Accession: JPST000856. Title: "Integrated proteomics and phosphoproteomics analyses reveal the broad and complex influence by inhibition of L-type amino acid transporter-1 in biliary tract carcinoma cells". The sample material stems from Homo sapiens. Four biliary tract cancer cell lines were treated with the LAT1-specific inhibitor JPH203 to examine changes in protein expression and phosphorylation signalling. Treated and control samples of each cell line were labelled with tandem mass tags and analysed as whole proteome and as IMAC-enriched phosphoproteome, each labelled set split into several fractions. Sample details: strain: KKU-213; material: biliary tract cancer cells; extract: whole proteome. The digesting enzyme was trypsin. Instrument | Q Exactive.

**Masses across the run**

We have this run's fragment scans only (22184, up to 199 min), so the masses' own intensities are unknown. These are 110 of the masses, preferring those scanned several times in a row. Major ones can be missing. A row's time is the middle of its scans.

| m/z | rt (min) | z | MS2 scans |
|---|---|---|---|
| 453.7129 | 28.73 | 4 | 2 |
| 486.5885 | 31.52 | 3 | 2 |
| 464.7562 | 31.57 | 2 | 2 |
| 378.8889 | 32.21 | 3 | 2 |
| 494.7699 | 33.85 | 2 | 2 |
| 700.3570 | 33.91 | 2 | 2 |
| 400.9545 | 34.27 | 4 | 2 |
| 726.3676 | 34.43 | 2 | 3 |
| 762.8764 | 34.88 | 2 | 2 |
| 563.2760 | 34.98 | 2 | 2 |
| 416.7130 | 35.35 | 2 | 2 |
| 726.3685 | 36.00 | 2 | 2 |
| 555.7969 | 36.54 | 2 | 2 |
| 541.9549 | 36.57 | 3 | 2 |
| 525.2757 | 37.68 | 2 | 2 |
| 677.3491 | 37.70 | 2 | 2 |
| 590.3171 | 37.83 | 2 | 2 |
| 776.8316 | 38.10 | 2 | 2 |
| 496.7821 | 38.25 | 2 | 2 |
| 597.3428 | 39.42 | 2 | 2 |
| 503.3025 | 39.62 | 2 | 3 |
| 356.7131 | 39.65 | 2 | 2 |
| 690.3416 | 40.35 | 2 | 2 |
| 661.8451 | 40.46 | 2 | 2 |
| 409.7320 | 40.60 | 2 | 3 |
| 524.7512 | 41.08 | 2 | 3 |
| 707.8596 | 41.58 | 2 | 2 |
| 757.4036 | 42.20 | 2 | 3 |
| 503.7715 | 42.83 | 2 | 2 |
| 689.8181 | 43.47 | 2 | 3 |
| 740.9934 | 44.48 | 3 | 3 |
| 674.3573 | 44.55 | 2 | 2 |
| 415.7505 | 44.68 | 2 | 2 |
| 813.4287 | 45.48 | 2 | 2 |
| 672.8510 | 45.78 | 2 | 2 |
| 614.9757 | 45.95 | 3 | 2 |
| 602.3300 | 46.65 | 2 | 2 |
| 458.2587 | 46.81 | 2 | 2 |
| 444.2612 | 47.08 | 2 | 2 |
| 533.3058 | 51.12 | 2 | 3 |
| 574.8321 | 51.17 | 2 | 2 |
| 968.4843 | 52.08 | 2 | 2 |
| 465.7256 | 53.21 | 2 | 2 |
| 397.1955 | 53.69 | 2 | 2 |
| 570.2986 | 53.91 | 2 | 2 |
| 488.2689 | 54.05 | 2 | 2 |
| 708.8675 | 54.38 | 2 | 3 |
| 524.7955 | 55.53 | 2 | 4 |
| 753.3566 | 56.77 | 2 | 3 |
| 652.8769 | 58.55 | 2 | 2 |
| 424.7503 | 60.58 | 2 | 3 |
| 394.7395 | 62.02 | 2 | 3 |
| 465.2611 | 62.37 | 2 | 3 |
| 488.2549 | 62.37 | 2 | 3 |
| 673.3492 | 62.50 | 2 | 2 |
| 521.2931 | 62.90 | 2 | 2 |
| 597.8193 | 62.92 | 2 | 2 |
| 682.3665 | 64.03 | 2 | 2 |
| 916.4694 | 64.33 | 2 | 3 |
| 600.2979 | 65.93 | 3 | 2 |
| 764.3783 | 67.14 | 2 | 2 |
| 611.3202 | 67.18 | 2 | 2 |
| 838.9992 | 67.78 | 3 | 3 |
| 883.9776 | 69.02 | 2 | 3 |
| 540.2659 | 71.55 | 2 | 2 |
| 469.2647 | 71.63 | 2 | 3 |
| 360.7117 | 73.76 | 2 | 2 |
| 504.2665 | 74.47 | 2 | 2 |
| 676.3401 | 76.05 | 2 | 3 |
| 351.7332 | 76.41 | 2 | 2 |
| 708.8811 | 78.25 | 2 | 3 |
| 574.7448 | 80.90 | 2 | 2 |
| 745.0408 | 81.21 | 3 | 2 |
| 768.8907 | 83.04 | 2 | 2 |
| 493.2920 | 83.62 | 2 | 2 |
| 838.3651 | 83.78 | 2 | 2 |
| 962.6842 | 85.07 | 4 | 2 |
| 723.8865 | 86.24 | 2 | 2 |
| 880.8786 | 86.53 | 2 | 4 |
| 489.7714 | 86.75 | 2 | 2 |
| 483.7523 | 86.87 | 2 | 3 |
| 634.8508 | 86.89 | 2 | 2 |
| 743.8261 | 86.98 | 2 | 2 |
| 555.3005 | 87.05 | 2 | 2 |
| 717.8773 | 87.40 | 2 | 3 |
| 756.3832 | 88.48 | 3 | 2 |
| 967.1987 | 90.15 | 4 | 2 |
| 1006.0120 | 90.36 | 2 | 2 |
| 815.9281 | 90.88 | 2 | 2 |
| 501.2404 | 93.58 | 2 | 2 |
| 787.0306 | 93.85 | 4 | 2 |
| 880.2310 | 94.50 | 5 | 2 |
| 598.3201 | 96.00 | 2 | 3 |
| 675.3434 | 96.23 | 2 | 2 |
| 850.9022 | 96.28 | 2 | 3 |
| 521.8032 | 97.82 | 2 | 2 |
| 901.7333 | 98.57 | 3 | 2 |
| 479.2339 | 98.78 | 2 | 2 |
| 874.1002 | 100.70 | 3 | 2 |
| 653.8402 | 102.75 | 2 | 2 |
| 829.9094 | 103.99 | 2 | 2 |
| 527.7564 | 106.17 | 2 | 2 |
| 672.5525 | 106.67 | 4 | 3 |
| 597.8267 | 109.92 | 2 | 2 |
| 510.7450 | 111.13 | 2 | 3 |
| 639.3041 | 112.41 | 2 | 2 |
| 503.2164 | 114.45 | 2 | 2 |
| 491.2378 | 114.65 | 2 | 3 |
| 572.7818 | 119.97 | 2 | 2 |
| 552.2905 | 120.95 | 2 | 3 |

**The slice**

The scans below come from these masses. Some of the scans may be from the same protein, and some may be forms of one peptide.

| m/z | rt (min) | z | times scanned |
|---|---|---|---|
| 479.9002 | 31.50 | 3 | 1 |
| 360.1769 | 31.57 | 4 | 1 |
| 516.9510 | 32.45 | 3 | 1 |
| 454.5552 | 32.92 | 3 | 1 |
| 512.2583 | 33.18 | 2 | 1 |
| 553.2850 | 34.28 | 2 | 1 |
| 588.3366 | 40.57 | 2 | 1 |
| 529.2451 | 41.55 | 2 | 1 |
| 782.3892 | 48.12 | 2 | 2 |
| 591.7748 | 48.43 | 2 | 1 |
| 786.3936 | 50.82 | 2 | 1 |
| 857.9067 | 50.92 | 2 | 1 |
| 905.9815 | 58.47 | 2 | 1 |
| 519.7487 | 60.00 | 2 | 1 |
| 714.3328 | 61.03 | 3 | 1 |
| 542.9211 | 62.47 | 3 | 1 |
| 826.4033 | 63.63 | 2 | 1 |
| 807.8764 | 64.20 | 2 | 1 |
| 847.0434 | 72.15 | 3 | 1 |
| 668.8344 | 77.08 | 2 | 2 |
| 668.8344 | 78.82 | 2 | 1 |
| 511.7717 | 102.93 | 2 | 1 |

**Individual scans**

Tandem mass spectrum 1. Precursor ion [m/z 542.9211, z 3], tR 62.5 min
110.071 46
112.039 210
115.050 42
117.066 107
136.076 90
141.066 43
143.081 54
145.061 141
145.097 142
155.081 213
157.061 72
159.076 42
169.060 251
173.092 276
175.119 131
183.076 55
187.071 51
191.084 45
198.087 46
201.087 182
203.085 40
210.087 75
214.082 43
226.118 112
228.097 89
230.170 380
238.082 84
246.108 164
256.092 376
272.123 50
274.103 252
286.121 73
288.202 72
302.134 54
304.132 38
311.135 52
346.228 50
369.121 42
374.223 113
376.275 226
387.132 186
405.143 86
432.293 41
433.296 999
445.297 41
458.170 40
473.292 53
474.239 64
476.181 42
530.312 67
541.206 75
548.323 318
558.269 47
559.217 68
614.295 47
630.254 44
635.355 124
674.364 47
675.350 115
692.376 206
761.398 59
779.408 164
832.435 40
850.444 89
Fragment assignments:
433.296 → y2
230.170 → whole tag
256.092 → b3-H2O
548.323 → y3
173.092 → int. AT
274.103 → b3
169.060 → b2-H2O
376.275 → y1
155.081 → int. AT-H2O
692.376 → y5
387.132 → b4-H2O
201.087 → int. AE
246.108 → a3
779.408 → y6
145.097 → int. AT-CO
145.061 → int. GS
635.355 → y4
675.350 → y5-NH3
117.066 → int. GS-CO
850.444 → y7
405.143 → b4
286.121 → int. MAT-H2O
559.217 → b6-H2O
530.312 → y3-H2O
761.398 → y6-H2O
183.076 → int. AE-H2O
302.134 → int. TAE
187.071 → b2
272.123 → int. AEA
674.364 → y5-H2O
630.254 → b7-H2O
159.076 → a2
476.181 → b5
458.170 → b5-H2O
203.085 → int. MA
832.435 → y7-H2O
304.132 → int. MAT
Hits:
#1 [+42.0106]-SGSMATAEASGSDGK[+229.1629]	99%

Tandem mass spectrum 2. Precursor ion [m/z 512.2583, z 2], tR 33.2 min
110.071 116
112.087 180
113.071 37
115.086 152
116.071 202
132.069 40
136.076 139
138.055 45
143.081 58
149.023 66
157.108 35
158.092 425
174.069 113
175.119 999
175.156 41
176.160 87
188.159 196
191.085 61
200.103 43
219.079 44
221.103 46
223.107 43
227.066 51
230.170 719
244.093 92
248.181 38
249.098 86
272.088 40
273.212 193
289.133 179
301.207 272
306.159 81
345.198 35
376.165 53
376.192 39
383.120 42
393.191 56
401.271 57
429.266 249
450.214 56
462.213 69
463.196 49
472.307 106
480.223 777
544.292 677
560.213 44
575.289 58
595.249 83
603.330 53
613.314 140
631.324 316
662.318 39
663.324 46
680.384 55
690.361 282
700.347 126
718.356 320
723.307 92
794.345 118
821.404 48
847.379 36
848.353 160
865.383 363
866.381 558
Fragment assignments:
175.119 → y1
480.223 → y4
230.170 → whole tag
544.292 → b3
158.092 → y1-NH3
718.356 → b5
631.324 → b4
690.361 → a5
301.207 → b1
429.266 → b2
273.212 → a1
112.087 → immonium R-NH3
289.133 → y2-NH3
613.314 → b4-H2O
700.347 → b5-H2O
244.093 → int. QD
723.307 → y6
595.249 → y5
306.159 → y2
462.213 → y4-H2O
191.085 → int. SM-CO
401.271 → a2
393.191 → y3
376.165 → y3-NH3
603.330 → a4
463.196 → y4-NH3
219.079 → int. SM
157.108 → y1-H2O
Hits:
#1 [+229.1629]-AQDSSMR	99%

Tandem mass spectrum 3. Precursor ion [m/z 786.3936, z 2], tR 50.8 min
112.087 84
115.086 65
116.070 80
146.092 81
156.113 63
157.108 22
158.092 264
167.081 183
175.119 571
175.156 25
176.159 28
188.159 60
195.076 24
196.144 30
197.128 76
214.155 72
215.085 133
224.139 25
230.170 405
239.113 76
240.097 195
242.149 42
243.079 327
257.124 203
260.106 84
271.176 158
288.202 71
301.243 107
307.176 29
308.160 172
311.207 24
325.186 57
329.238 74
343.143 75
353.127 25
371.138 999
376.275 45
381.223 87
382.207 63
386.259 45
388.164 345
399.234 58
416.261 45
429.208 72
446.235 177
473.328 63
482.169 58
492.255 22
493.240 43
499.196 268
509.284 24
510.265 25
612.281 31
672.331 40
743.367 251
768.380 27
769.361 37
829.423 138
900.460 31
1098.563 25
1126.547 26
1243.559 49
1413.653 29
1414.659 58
Fragment assignments:
175.119 → y1
230.170 → whole tag
158.092 → y1-NH3
743.367 → y7
446.235 → y4
829.423 → b7
301.243 → a1
112.087 → immonium R-NH3
329.238 → b1
429.208 → y4-NH3
1243.559 → y13
386.259 → b2
672.331 → y6
900.460 → b8
1126.547 → b10
1098.563 → a10
157.108 → y1-H2O
Hits:
#1 [+229.1629]-VGPSSGDAPEPSSR	90%

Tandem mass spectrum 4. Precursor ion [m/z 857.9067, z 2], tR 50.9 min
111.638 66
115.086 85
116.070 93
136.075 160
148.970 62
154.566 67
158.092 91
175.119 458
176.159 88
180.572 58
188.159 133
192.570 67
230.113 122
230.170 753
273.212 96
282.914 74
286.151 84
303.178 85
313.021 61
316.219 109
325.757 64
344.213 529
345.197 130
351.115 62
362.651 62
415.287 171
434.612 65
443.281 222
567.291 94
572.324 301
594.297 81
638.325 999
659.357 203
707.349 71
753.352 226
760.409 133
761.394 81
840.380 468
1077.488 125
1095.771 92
Fragment assignments:
638.325 → y5
230.170 → whole tag
344.213 → b1
840.380 → y7
175.119 → y1
572.324 → b3
753.352 → y6
443.281 → b2
659.357 → b4
415.287 → a2
136.075 → immonium Y
760.409 → b5
1077.488 → b8
230.113 → int. TQ
316.219 → a1
567.291 → y4
158.092 → y1-NH3
303.178 → y2
286.151 → y2-NH3
Hits:
#1 [+229.1629]-NVESTN[+0.9840]SN[+0.9840]AYTQR	98%

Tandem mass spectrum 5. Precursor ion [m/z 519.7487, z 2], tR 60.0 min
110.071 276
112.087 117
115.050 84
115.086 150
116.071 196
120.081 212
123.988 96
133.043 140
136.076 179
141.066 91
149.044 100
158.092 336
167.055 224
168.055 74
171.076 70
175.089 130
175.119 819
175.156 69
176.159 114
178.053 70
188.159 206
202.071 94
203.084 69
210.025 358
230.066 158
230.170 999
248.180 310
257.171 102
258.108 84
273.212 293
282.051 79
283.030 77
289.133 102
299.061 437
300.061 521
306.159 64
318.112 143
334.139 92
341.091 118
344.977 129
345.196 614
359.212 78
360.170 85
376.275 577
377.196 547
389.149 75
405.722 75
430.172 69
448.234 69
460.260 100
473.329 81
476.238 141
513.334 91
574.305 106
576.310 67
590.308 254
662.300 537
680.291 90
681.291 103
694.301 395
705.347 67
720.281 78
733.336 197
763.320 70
Fragment assignments:
230.170 → whole tag
175.119 → y1
345.196 → b1
377.196 → y3
662.300 → b4
694.301 → y6
158.092 → y1-NH3
733.336 → b5
318.112 → int. MAD
476.238 → b2
112.087 → immonium R-NH3
289.133 → y2-NH3
360.170 → y3-NH3
258.108 → int. ADA
389.149 → int. MADA
705.347 → a5
306.159 → y2
Hits:
#1 [+229.1629]-N[+0.9840]MADAMR	99%

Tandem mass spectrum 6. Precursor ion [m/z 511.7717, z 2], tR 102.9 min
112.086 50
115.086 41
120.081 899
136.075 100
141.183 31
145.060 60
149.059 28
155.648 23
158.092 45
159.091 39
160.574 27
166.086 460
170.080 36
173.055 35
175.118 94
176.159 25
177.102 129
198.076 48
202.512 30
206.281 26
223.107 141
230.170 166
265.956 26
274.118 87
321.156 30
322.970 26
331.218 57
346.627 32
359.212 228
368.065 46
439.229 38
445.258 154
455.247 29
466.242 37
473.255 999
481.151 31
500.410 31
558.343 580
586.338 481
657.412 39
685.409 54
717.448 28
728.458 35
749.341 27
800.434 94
Fragment assignments:
473.255 → b2
120.081 → immonium F
558.343 → a3
586.338 → b3
166.086 → y1
359.212 → b1
230.170 → whole tag
445.258 → a2
223.107 → y2
800.434 → b5
145.060 → int. DG-CO
331.218 → a1
685.409 → b4
657.412 → a4
173.055 → int. DG
455.247 → b2-H2O
Hits:
#1 [+229.1629]-ENLVDGF	99%

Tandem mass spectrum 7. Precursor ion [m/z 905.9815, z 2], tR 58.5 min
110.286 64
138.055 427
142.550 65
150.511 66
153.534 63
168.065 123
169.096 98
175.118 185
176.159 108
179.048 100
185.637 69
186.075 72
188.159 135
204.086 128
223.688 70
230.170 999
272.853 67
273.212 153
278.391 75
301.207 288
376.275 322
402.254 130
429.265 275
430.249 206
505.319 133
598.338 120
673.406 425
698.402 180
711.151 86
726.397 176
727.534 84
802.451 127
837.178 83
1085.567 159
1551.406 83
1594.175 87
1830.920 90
Fragment assignments:
230.170 → whole tag
673.406 → y4
376.275 → y1
301.207 → b1
430.249 → b2
698.402 → a5
726.397 → b5
1085.567 → y8
273.212 → a1
505.319 → y2
402.254 → a2
802.451 → y5
598.338 → b4
Hits:
#1 [+229.1629]-AQ[+0.9840]PAQPADEPAEK[+229.1629]	95%

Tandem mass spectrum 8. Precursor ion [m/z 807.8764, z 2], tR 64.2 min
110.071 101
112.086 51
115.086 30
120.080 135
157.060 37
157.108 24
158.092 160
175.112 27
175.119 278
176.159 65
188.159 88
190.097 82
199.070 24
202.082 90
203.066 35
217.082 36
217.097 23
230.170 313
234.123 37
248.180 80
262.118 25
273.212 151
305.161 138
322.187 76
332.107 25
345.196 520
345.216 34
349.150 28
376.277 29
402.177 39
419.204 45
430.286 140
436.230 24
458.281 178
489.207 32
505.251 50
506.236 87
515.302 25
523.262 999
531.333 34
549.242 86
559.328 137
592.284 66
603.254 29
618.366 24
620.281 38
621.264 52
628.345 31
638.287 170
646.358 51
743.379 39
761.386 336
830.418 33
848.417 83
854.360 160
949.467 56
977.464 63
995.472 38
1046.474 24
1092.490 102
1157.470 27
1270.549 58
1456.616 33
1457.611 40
Fragment assignments:
523.262 → y4
345.196 → b1
761.386 → b5
230.170 → whole tag
175.119 → y1
458.281 → b2
638.287 → y5
854.360 → y7
158.092 → y1-NH3
430.286 → a2
305.161 → y2-NH3
559.328 → b3
120.080 → immonium F
1092.490 → b8
202.082 → int. SN
506.236 → y4-NH3
848.417 → b6
322.187 → y2
977.464 → b7
1270.549 → y11
949.467 → a7
621.264 → y5-NH3
646.358 → b4
112.086 → immonium R-NH3
505.251 → y4-H2O
419.204 → y3-NH3
743.379 → b5-H2O
620.281 → y5-H2O
234.123 → int. NF-CO
217.082 → int. SE
203.066 → int. SD
531.333 → a3
628.345 → b4-H2O
349.150 → int. SNF
1157.470 → y10
332.107 → int. DSE
262.118 → int. NF
157.108 → y1-H2O
199.070 → int. SE-H2O
618.366 → a4
436.230 → y3
Hits:
#1 [+229.1629]-DITSDSEN[+0.9840]SNFR	99%

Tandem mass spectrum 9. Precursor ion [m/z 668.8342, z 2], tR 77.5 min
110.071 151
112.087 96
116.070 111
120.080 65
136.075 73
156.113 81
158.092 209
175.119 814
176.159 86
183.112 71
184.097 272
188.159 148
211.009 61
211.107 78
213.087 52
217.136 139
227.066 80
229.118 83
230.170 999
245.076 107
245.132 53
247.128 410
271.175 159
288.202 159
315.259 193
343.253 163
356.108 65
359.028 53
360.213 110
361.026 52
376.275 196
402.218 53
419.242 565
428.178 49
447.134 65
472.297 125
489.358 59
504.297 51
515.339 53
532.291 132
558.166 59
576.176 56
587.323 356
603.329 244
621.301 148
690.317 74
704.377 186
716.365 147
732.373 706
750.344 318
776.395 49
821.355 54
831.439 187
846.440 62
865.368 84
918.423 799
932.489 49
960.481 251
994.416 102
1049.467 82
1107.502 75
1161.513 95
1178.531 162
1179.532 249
Fragment assignments:
230.170 → whole tag
175.119 → y1
918.423 → b6
419.242 → y3
587.323 → b3
750.344 → y6
158.092 → y1-NH3
315.259 → a1
343.253 → b1
288.202 → y2
271.175 → y2-NH3
621.301 → y5
716.365 → b4
217.136 → int. MI-CO
472.297 → b2
245.076 → int. EN[+0.9840]
994.416 → y8
112.087 → immonium R-NH3
865.368 → y7
1049.467 → b7
227.066 → int. EN[+0.9840]-H2O
447.134 → int. N[+0.9840]ESD
245.132 → int. MI
402.218 → y3-NH3
Hits:
#1 [+229.1629]-IEN[+0.9840]ESDMIR	99%

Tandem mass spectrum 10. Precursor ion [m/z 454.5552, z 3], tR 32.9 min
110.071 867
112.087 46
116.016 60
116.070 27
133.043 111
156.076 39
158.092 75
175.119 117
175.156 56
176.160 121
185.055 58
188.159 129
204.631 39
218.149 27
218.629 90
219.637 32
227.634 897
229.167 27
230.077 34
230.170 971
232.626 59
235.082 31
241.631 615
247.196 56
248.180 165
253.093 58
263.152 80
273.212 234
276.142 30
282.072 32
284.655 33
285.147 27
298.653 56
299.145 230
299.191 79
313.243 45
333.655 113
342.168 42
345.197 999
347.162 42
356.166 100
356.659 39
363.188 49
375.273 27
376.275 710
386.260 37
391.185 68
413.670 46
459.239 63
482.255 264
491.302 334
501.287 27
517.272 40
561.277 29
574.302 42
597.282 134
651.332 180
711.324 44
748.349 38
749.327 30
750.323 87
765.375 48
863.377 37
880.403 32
Fragment assignments:
345.197 → b1
230.170 → whole tag
110.071 → immonium H
376.275 → y1
241.631 → b2 2+
491.302 → y2
482.255 → b2
299.145 → b3 2+
651.332 → y3
597.282 → b3
133.043 → immonium C(cam)
356.166 → b4 2+
232.626 → b2-H2O 2+
253.093 → int. HD
765.375 → y4
711.324 → b4
347.162 → b4-H2O 2+
748.349 → y4-NH3
863.377 → y5-NH3
230.077 → int. DN
880.403 → y5
Hits:
#1 [+229.1629]-N[+0.9840]HDNC[+57.0215]DK[+229.1629]	99%

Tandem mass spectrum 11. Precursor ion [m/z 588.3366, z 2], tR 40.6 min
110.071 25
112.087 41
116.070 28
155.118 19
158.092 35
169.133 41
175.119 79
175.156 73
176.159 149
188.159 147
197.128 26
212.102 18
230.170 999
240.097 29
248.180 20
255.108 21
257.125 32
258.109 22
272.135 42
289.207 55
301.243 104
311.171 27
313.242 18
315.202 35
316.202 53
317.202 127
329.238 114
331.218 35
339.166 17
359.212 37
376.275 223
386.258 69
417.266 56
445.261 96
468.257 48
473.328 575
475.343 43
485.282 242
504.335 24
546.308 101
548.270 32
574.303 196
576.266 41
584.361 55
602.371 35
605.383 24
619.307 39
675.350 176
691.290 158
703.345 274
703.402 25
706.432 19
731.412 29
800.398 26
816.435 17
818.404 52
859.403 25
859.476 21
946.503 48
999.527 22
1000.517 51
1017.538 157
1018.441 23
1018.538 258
Fragment assignments:
230.170 → whole tag
473.328 → y2
703.345 → b5
376.275 → y1
574.303 → b4
675.350 → a5
317.202 → b1
546.308 → a4
445.261 → b3
417.266 → a3
289.207 → a1
584.361 → y3-H2O
602.371 → y3
240.097 → int. AGE-H2O
731.412 → y4
800.398 → b6
258.109 → int. AGE
859.476 → y6
Hits:
#1 [+229.1629]-SAGEQ[+0.9840]PK[+229.1629]	40%
#2 [+229.1629]-SAEGQ[+0.9840]PK[+229.1629]	35%
#3 none of these	25%
These differ by one swap of neighbours.

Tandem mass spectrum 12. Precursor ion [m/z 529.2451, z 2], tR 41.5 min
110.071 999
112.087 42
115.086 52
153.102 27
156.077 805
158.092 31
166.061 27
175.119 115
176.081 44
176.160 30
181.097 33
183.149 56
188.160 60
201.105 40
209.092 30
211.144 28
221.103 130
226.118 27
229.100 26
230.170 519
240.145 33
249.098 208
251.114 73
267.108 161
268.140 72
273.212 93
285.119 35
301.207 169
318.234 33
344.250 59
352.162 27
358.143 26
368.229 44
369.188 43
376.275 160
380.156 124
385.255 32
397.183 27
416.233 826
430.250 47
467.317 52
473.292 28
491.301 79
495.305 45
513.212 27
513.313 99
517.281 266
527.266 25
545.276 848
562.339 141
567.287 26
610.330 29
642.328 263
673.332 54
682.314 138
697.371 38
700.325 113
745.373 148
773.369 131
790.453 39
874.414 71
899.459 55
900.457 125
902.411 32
Fragment assignments:
110.071 → immonium H
545.276 → b3
416.233 → b2
156.077 → y1
230.170 → whole tag
517.281 → a3
642.328 → b4
301.207 → b1
267.108 → y2-H2O
745.373 → a5
773.369 → b5
273.212 → a1
874.414 → a6
201.105 → int. PM-CO
285.119 → y2
902.411 → b6
513.212 → y4
358.143 → int. EPM
229.100 → int. PM
527.266 → b3-H2O
Hits:
#1 [+229.1629]-ADEPMEH	99%

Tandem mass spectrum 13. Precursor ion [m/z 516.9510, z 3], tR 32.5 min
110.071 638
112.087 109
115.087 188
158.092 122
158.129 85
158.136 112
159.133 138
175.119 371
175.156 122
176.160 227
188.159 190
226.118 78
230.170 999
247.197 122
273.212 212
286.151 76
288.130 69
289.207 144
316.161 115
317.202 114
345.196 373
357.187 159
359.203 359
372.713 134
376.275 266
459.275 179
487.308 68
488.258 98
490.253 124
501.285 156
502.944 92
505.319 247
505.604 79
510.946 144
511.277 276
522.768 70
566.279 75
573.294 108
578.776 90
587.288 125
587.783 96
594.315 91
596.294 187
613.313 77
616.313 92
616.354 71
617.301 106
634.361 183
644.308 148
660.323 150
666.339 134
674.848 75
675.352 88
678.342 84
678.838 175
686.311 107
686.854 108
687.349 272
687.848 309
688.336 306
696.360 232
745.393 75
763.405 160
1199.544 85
Fragment assignments:
230.170 → whole tag
345.196 → b1
511.277 → parent-NH3 3+
376.275 → y1
505.319 → y2
634.361 → y3
763.405 → y4
510.946 → parent-H2O 3+
587.288 → b7 2+
317.202 → a1
112.087 → immonium R-NH3
594.315 → y7-NH3 2+
578.776 → b7-NH3 2+
613.313 → b3-NH3
745.393 → y4-H2O
616.354 → y3-H2O
522.768 → b6 2+
487.308 → y2-H2O
Hits:
#1 [+229.1629]-DREREEEK[+229.1629]	99%

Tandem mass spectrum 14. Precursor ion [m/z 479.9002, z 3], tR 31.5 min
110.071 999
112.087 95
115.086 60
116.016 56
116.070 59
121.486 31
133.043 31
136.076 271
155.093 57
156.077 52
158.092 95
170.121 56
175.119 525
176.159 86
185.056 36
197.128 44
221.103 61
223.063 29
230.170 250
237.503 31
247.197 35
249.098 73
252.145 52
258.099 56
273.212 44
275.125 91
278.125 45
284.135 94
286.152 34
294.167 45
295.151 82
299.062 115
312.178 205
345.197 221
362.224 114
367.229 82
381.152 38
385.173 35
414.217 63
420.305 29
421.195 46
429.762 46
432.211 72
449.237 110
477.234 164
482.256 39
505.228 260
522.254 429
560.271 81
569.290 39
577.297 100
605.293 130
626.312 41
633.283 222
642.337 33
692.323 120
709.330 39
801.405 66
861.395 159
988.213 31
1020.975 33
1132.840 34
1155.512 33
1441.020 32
Fragment assignments:
110.071 → immonium H
175.119 → y1
505.228 → b2
230.170 → whole tag
633.283 → b3
345.197 → b1
312.178 → y2
477.234 → a2
861.395 → b5
605.293 → a3
692.323 → y5
449.237 → y3
577.297 → y4
158.092 → y1-NH3
112.087 → immonium R-NH3
275.125 → int. HH
295.151 → y2-NH3
560.271 → y4-NH3
432.211 → y3-NH3
294.167 → y2-H2O
381.152 → int. DQH
133.043 → immonium C(cam)
Hits:
#1 [+229.1629]-DC[+57.0215]QIDQHHR	99%

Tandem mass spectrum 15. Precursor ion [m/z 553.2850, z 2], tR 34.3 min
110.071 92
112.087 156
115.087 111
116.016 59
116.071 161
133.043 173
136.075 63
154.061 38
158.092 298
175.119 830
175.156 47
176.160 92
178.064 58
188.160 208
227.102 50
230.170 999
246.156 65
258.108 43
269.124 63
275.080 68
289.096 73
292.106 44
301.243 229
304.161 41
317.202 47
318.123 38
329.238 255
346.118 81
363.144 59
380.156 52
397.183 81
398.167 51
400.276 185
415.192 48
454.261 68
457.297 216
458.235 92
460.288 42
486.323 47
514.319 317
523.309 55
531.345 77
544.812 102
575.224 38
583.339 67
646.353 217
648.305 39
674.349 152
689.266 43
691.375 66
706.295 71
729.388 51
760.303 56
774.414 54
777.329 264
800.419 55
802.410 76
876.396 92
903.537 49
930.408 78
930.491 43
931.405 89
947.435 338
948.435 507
Fragment assignments:
230.170 → whole tag
175.119 → y1
514.319 → b4
158.092 → y1-NH3
777.329 → y7
329.238 → b1
301.243 → a1
646.353 → a5
457.297 → b3
400.276 → b2
133.043 → immonium C(cam)
112.087 → immonium R-NH3
674.349 → b5
346.118 → int. GC[+57.0215]Q
802.410 → b6
706.295 → y6
275.080 → int. GGC[+57.0215]
760.303 → y7-NH3
774.414 → a6
415.192 → y3-NH3
486.323 → a4
689.266 → y6-NH3
304.161 → y2
575.224 → y4-NH3
Hits:
#1 [+229.1629]-VAGGC[+57.0215]QER	99%

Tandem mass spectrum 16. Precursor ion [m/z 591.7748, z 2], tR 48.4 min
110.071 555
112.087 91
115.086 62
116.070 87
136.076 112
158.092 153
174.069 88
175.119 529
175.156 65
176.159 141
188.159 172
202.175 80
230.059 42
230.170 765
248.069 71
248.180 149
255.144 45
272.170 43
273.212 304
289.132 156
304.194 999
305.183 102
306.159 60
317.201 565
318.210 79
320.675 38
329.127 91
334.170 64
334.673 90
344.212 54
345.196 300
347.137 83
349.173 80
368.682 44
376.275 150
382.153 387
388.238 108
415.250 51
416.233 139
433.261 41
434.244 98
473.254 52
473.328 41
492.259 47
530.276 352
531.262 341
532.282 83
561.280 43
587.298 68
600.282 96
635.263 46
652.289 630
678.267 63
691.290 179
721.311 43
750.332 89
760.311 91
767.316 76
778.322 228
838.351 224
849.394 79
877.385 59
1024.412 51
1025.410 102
Fragment assignments:
230.170 → whole tag
652.289 → y5
317.201 → a1
175.119 → y1
531.262 → b3
345.196 → b1
778.322 → b5
838.351 → y7
691.290 → b4
289.132 → y2-NH3
158.092 → y1-NH3
416.233 → b2
388.238 → a2
112.087 → immonium R-NH3
760.311 → b5-H2O
329.127 → int. C[+57.0215]SV-H2O
750.332 → a5
347.137 → int. C[+57.0215]SV
849.394 → a6
767.316 → y6
306.159 → y2
877.385 → b6
492.259 → y4
635.263 → y5-NH3
Hits:
#1 [+229.1629]-DAN[+0.9840]C[+57.0215]SVMR	99%

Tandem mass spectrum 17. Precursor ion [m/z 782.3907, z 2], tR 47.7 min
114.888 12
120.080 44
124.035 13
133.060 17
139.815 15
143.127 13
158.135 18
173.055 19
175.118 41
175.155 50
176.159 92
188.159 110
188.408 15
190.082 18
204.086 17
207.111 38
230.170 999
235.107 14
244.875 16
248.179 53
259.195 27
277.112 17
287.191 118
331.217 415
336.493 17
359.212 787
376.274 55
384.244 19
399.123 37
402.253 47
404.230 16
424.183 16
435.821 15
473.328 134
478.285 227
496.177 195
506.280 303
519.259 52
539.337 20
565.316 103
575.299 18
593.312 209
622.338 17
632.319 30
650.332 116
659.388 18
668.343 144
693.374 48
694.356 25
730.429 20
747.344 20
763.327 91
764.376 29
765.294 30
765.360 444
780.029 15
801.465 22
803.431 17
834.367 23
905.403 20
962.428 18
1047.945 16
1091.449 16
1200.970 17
Fragment assignments:
230.170 → whole tag
473.328 → y2
763.327 → b5
376.274 → y1
519.259 → b3
834.367 → b6
801.465 → y6
730.429 → y5
905.403 → b7
659.388 → y4
962.428 → b8
404.230 → b2
Hits:
#1 [+229.1629]-SSDEDAAGEPK[+229.1629]	80%
#2 none of these	20%

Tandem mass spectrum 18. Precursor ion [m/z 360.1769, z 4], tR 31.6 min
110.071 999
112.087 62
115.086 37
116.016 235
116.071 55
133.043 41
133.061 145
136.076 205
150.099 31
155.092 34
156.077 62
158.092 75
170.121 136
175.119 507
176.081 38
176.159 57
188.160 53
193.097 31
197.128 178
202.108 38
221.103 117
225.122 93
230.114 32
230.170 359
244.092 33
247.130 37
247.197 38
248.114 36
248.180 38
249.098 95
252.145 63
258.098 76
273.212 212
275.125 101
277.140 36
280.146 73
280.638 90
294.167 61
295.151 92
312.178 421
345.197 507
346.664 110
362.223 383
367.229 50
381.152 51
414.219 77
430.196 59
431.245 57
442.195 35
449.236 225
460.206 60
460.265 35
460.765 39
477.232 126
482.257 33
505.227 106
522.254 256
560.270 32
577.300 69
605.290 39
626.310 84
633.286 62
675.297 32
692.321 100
Same neutral mass as scan 14, in a different charge state and at about the same time. Shared peaks include scan 14's b1, b2, b3, y1, y2, y3, y4 and y5.
Fragment assignments:
110.071 → immonium H
175.119 → y1
345.197 → b1
312.178 → y2
230.170 → whole tag
449.236 → y3
477.232 → a2
346.664 → y5 2+
505.227 → b2
275.125 → int. HH
692.321 → y5
225.122 → y3 2+
295.151 → y2-NH3
280.638 → y4-NH3 2+
158.092 → y1-NH3
577.300 → y4
633.286 → b3
112.087 → immonium R-NH3
294.167 → y2-H2O
381.152 → int. DQH
133.043 → immonium C(cam)
605.290 → a3
202.108 → y6 4+
247.130 → int. HH-CO
244.092 → int. DQ
675.297 → y5-NH3
560.270 → y4-NH3
Hits:
#1 [+229.1629]-DC[+57.0215]QIDQHHR	99%

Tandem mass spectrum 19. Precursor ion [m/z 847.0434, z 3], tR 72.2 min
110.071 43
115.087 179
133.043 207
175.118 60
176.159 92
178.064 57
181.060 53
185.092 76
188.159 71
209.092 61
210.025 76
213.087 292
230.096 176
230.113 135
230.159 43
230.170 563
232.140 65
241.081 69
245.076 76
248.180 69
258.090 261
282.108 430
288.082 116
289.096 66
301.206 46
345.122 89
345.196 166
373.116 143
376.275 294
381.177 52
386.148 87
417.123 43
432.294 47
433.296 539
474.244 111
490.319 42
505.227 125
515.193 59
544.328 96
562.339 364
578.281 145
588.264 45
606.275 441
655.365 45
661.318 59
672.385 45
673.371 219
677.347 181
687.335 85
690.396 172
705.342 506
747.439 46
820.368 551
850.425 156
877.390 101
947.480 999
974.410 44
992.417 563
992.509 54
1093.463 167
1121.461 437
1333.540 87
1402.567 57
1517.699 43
Fragment assignments:
947.480 → y6
230.170 → whole tag
992.417 → b7
820.368 → b5
433.296 → y2
705.342 → b4
606.275 → b3
1121.461 → b8
562.339 → y3
376.275 → y1
213.087 → int. PD
258.090 → int. PC[+57.0215]
673.371 → y4-NH3
133.043 → immonium C(cam)
677.347 → a4
230.096 → int. PC[+57.0215]-CO
690.396 → y4
1093.463 → a8
345.196 → b1
850.425 → y5
578.281 → a3
373.116 → int. PDC[+57.0215]
505.227 → b2
288.082 → int. N[+0.9840]GD
474.244 → y6 2+
877.390 → b6
544.328 → y3-H2O
386.148 → int. PC[+57.0215]Q
1333.540 → b10
687.335 → b4-H2O
185.092 → int. PD-CO
245.076 → int. DE
289.096 → int. C[+57.0215]Q
515.193 → int. PC[+57.0215]QE
672.385 → y4-H2O
588.264 → b3-H2O
974.410 → b7-H2O
417.123 → int. N[+0.9840]GDE
Hits:
#1 [+229.1629]-DC[+57.0215]TVN[+0.9840]GDEPDC[+57.0215]VPC[+57.0215]QEGK[+229.1629]	99%

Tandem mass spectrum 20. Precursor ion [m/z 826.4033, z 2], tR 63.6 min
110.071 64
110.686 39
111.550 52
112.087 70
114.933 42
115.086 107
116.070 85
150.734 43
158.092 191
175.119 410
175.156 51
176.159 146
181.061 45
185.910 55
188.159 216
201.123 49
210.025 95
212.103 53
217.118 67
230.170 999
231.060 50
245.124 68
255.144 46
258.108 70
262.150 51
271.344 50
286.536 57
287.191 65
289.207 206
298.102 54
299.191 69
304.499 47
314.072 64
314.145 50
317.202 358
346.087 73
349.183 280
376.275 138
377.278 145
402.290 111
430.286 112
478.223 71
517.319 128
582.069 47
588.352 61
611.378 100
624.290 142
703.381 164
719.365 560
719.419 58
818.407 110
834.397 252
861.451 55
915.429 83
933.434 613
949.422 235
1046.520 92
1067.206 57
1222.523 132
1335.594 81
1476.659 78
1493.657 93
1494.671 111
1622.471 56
Fragment assignments:
230.170 → whole tag
933.434 → b7
719.365 → y6
175.119 → y1
317.202 → b1
349.183 → y3
834.397 → y7
949.422 → y8
289.207 → a1
158.092 → y1-NH3
703.381 → b5
1222.523 → y11
517.319 → b3
430.286 → b2
402.290 → a2
818.407 → b6
1046.520 → b8
915.429 → b7-H2O
1335.594 → y12
346.087 → int. DDD
478.223 → y4
258.108 → int. QE
112.087 → immonium R-NH3
245.124 → y2-NH3
588.352 → b4
262.150 → y2
231.060 → int. DD
201.123 → int. IS
Hits:
#1 [+229.1629]-SISADDDLQESSR	99%

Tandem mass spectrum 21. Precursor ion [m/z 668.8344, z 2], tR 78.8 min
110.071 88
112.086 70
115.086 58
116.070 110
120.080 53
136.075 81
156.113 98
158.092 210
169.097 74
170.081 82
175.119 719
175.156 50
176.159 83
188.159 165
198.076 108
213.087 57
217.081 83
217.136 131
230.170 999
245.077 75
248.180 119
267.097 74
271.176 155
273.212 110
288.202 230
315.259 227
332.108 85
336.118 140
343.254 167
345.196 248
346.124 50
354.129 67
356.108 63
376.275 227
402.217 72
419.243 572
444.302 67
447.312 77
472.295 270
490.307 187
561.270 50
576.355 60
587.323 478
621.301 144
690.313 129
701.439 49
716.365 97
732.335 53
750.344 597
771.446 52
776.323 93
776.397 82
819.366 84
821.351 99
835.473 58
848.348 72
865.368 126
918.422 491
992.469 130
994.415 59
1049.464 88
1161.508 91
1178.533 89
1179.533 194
Same precursor as scan 9. Recurring here: scan 9's b7, y1, y2, y3, y5, y6, y7 and y8.
Fragment assignments:
230.170 → whole tag
175.119 → y1
750.344 → y6
419.243 → y3
918.422 → b6
587.323 → b3
472.295 → b2
288.202 → y2
315.259 → a1
158.092 → y1-NH3
343.254 → b1
271.176 → y2-NH3
621.301 → y5
865.368 → y7
716.365 → b4
1049.464 → b7
332.108 → int. N[+0.9840]ES
217.081 → int. ES
245.077 → int. EN[+0.9840]
848.348 → y7-NH3
402.217 → y3-NH3
112.086 → immonium R-NH3
444.302 → a2
994.415 → y8
732.335 → y6-H2O
Hits:
#1 [+229.1629]-IEN[+0.9840]ESDMIR	99%

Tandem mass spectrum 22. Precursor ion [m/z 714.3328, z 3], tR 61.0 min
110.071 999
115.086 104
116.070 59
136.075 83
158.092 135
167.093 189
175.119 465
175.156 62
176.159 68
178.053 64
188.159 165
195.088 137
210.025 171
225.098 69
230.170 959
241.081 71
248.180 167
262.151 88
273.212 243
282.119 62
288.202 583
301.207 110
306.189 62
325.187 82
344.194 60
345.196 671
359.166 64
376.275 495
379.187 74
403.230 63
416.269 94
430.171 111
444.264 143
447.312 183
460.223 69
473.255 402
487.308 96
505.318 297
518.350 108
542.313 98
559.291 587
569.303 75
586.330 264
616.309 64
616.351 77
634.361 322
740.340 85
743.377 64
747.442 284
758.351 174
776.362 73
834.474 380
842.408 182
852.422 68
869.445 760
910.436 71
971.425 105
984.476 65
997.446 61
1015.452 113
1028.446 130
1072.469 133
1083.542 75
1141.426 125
Fragment assignments:
110.071 → immonium H
230.170 → whole tag
376.275 → y1
473.255 → b3
834.474 → y5
634.361 → y3
505.318 → y2
747.442 → y4
273.212 → a1
758.351 → b6-H3PO4
1072.469 → b9-H3PO4
1015.452 → b8-H3PO4
301.207 → b1
487.308 → y2-H2O
616.351 → y3-H2O
282.119 → int. GHS
Hits:
#1 [+229.1629]-AGDTS[+79.9663]DQEGHSLEEK[+229.1629]	75%
#2 [+229.1629]-AGDT[+79.9663]SDQEGHSLEEK[+229.1629]	25%
The peaks do not settle the modification site.

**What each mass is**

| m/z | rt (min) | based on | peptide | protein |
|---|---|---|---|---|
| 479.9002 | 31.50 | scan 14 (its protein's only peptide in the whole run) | [+229.1629]-DC[+57.0215]QIDQHHR | NR2F6 (rests on one peptide) |
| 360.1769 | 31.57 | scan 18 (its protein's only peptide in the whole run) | [+229.1629]-DC[+57.0215]QIDQHHR | NR2F6 (rests on one peptide) |
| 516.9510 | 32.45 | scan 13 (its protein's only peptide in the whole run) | [+229.1629]-DREREEEK[+229.1629] | IK (rests on one peptide) |
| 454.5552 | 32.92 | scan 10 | [+229.1629]-N[+0.9840]HDNC[+57.0215]DK[+229.1629] | STXBP3 |
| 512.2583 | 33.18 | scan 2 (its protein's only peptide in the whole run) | [+229.1629]-AQDSSMR | DNASE2 (rests on one peptide) |
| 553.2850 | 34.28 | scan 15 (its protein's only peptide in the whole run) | [+229.1629]-VAGGC[+57.0215]QER | NISCH (rests on one peptide) |
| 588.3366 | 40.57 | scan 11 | [+229.1629]-SAGEQ[+0.9840]PK[+229.1629] (only a guess) | - |
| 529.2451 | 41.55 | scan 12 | [+229.1629]-ADEPMEH | PSMA1 |
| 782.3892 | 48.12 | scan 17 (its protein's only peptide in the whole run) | [+229.1629]-SSDEDAAGEPK[+229.1629] (uncertain) | POLR3C, if the peptide is right (rests on one peptide) |
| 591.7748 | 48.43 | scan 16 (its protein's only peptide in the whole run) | [+229.1629]-DAN[+0.9840]C[+57.0215]SVMR | TNPO3 (rests on one peptide) |
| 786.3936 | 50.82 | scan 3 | [+229.1629]-VGPSSGDAPEPSSR | LUZP1 |
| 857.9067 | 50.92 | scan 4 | [+229.1629]-NVESTN[+0.9840]SN[+0.9840]AYTQR | LUZP1 |
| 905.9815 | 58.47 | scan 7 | [+229.1629]-AQ[+0.9840]PAQPADEPAEK[+229.1629] | PSMA1 |
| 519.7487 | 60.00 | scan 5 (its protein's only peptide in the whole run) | [+229.1629]-N[+0.9840]MADAMR | ACLY (rests on one peptide) |
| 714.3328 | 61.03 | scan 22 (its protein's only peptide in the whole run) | [+229.1629]-AGDTS[+79.9663]DQEGHSLEEK[+229.1629] (site uncertain) | ELF4 (rests on one peptide) |
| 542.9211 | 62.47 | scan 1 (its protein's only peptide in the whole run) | [+42.0106]-SGSMATAEASGSDGK[+229.1629] | CYB5B (rests on one peptide) |
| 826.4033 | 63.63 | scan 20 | [+229.1629]-SISADDDLQESSR | NELFE |
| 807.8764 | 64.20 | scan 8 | [+229.1629]-DITSDSEN[+0.9840]SNFR | FAS |
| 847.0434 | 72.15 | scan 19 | [+229.1629]-DC[+57.0215]TVN[+0.9840]GDEPDC[+57.0215]VPC[+57.0215]QEGK[+229.1629] | FAS |
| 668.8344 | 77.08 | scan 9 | [+229.1629]-IEN[+0.9840]ESDMIR | STXBP3 |
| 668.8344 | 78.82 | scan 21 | [+229.1629]-IEN[+0.9840]ESDMIR | STXBP3 |
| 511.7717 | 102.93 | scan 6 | [+229.1629]-ENLVDGF | NELFE |

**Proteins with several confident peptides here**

- Scans 3 and 4: 2 peptides of Leucine zipper protein 1 (LUZP1, Q86V48). These scans cover residues 943-955 and 978-991 of its 1076 residues.
- Scans 6 and 20: 2 peptides of Negative elongation factor E (NELFE, P18615). These scans cover residues 113-125 and 374-380 of its 380 residues.
- Scans 7 and 12: 2 peptides of Proteasome subunit alpha type-1 (PSMA1, P25786). These scans cover residues 244-263 of its 263 residues.
- Scans 8 and 19: 2 peptides of Tumor necrosis factor receptor superfamily member 6 (FAS, P25445). These scans cover residues 72-89 and 317-328 of its 335 residues.
- Scans 9, 10 and 21: 2 peptides of Syntaxin-binding protein 3 (STXBP3, O00186). These scans cover residues 398-404 and 432-440 of its 592 residues.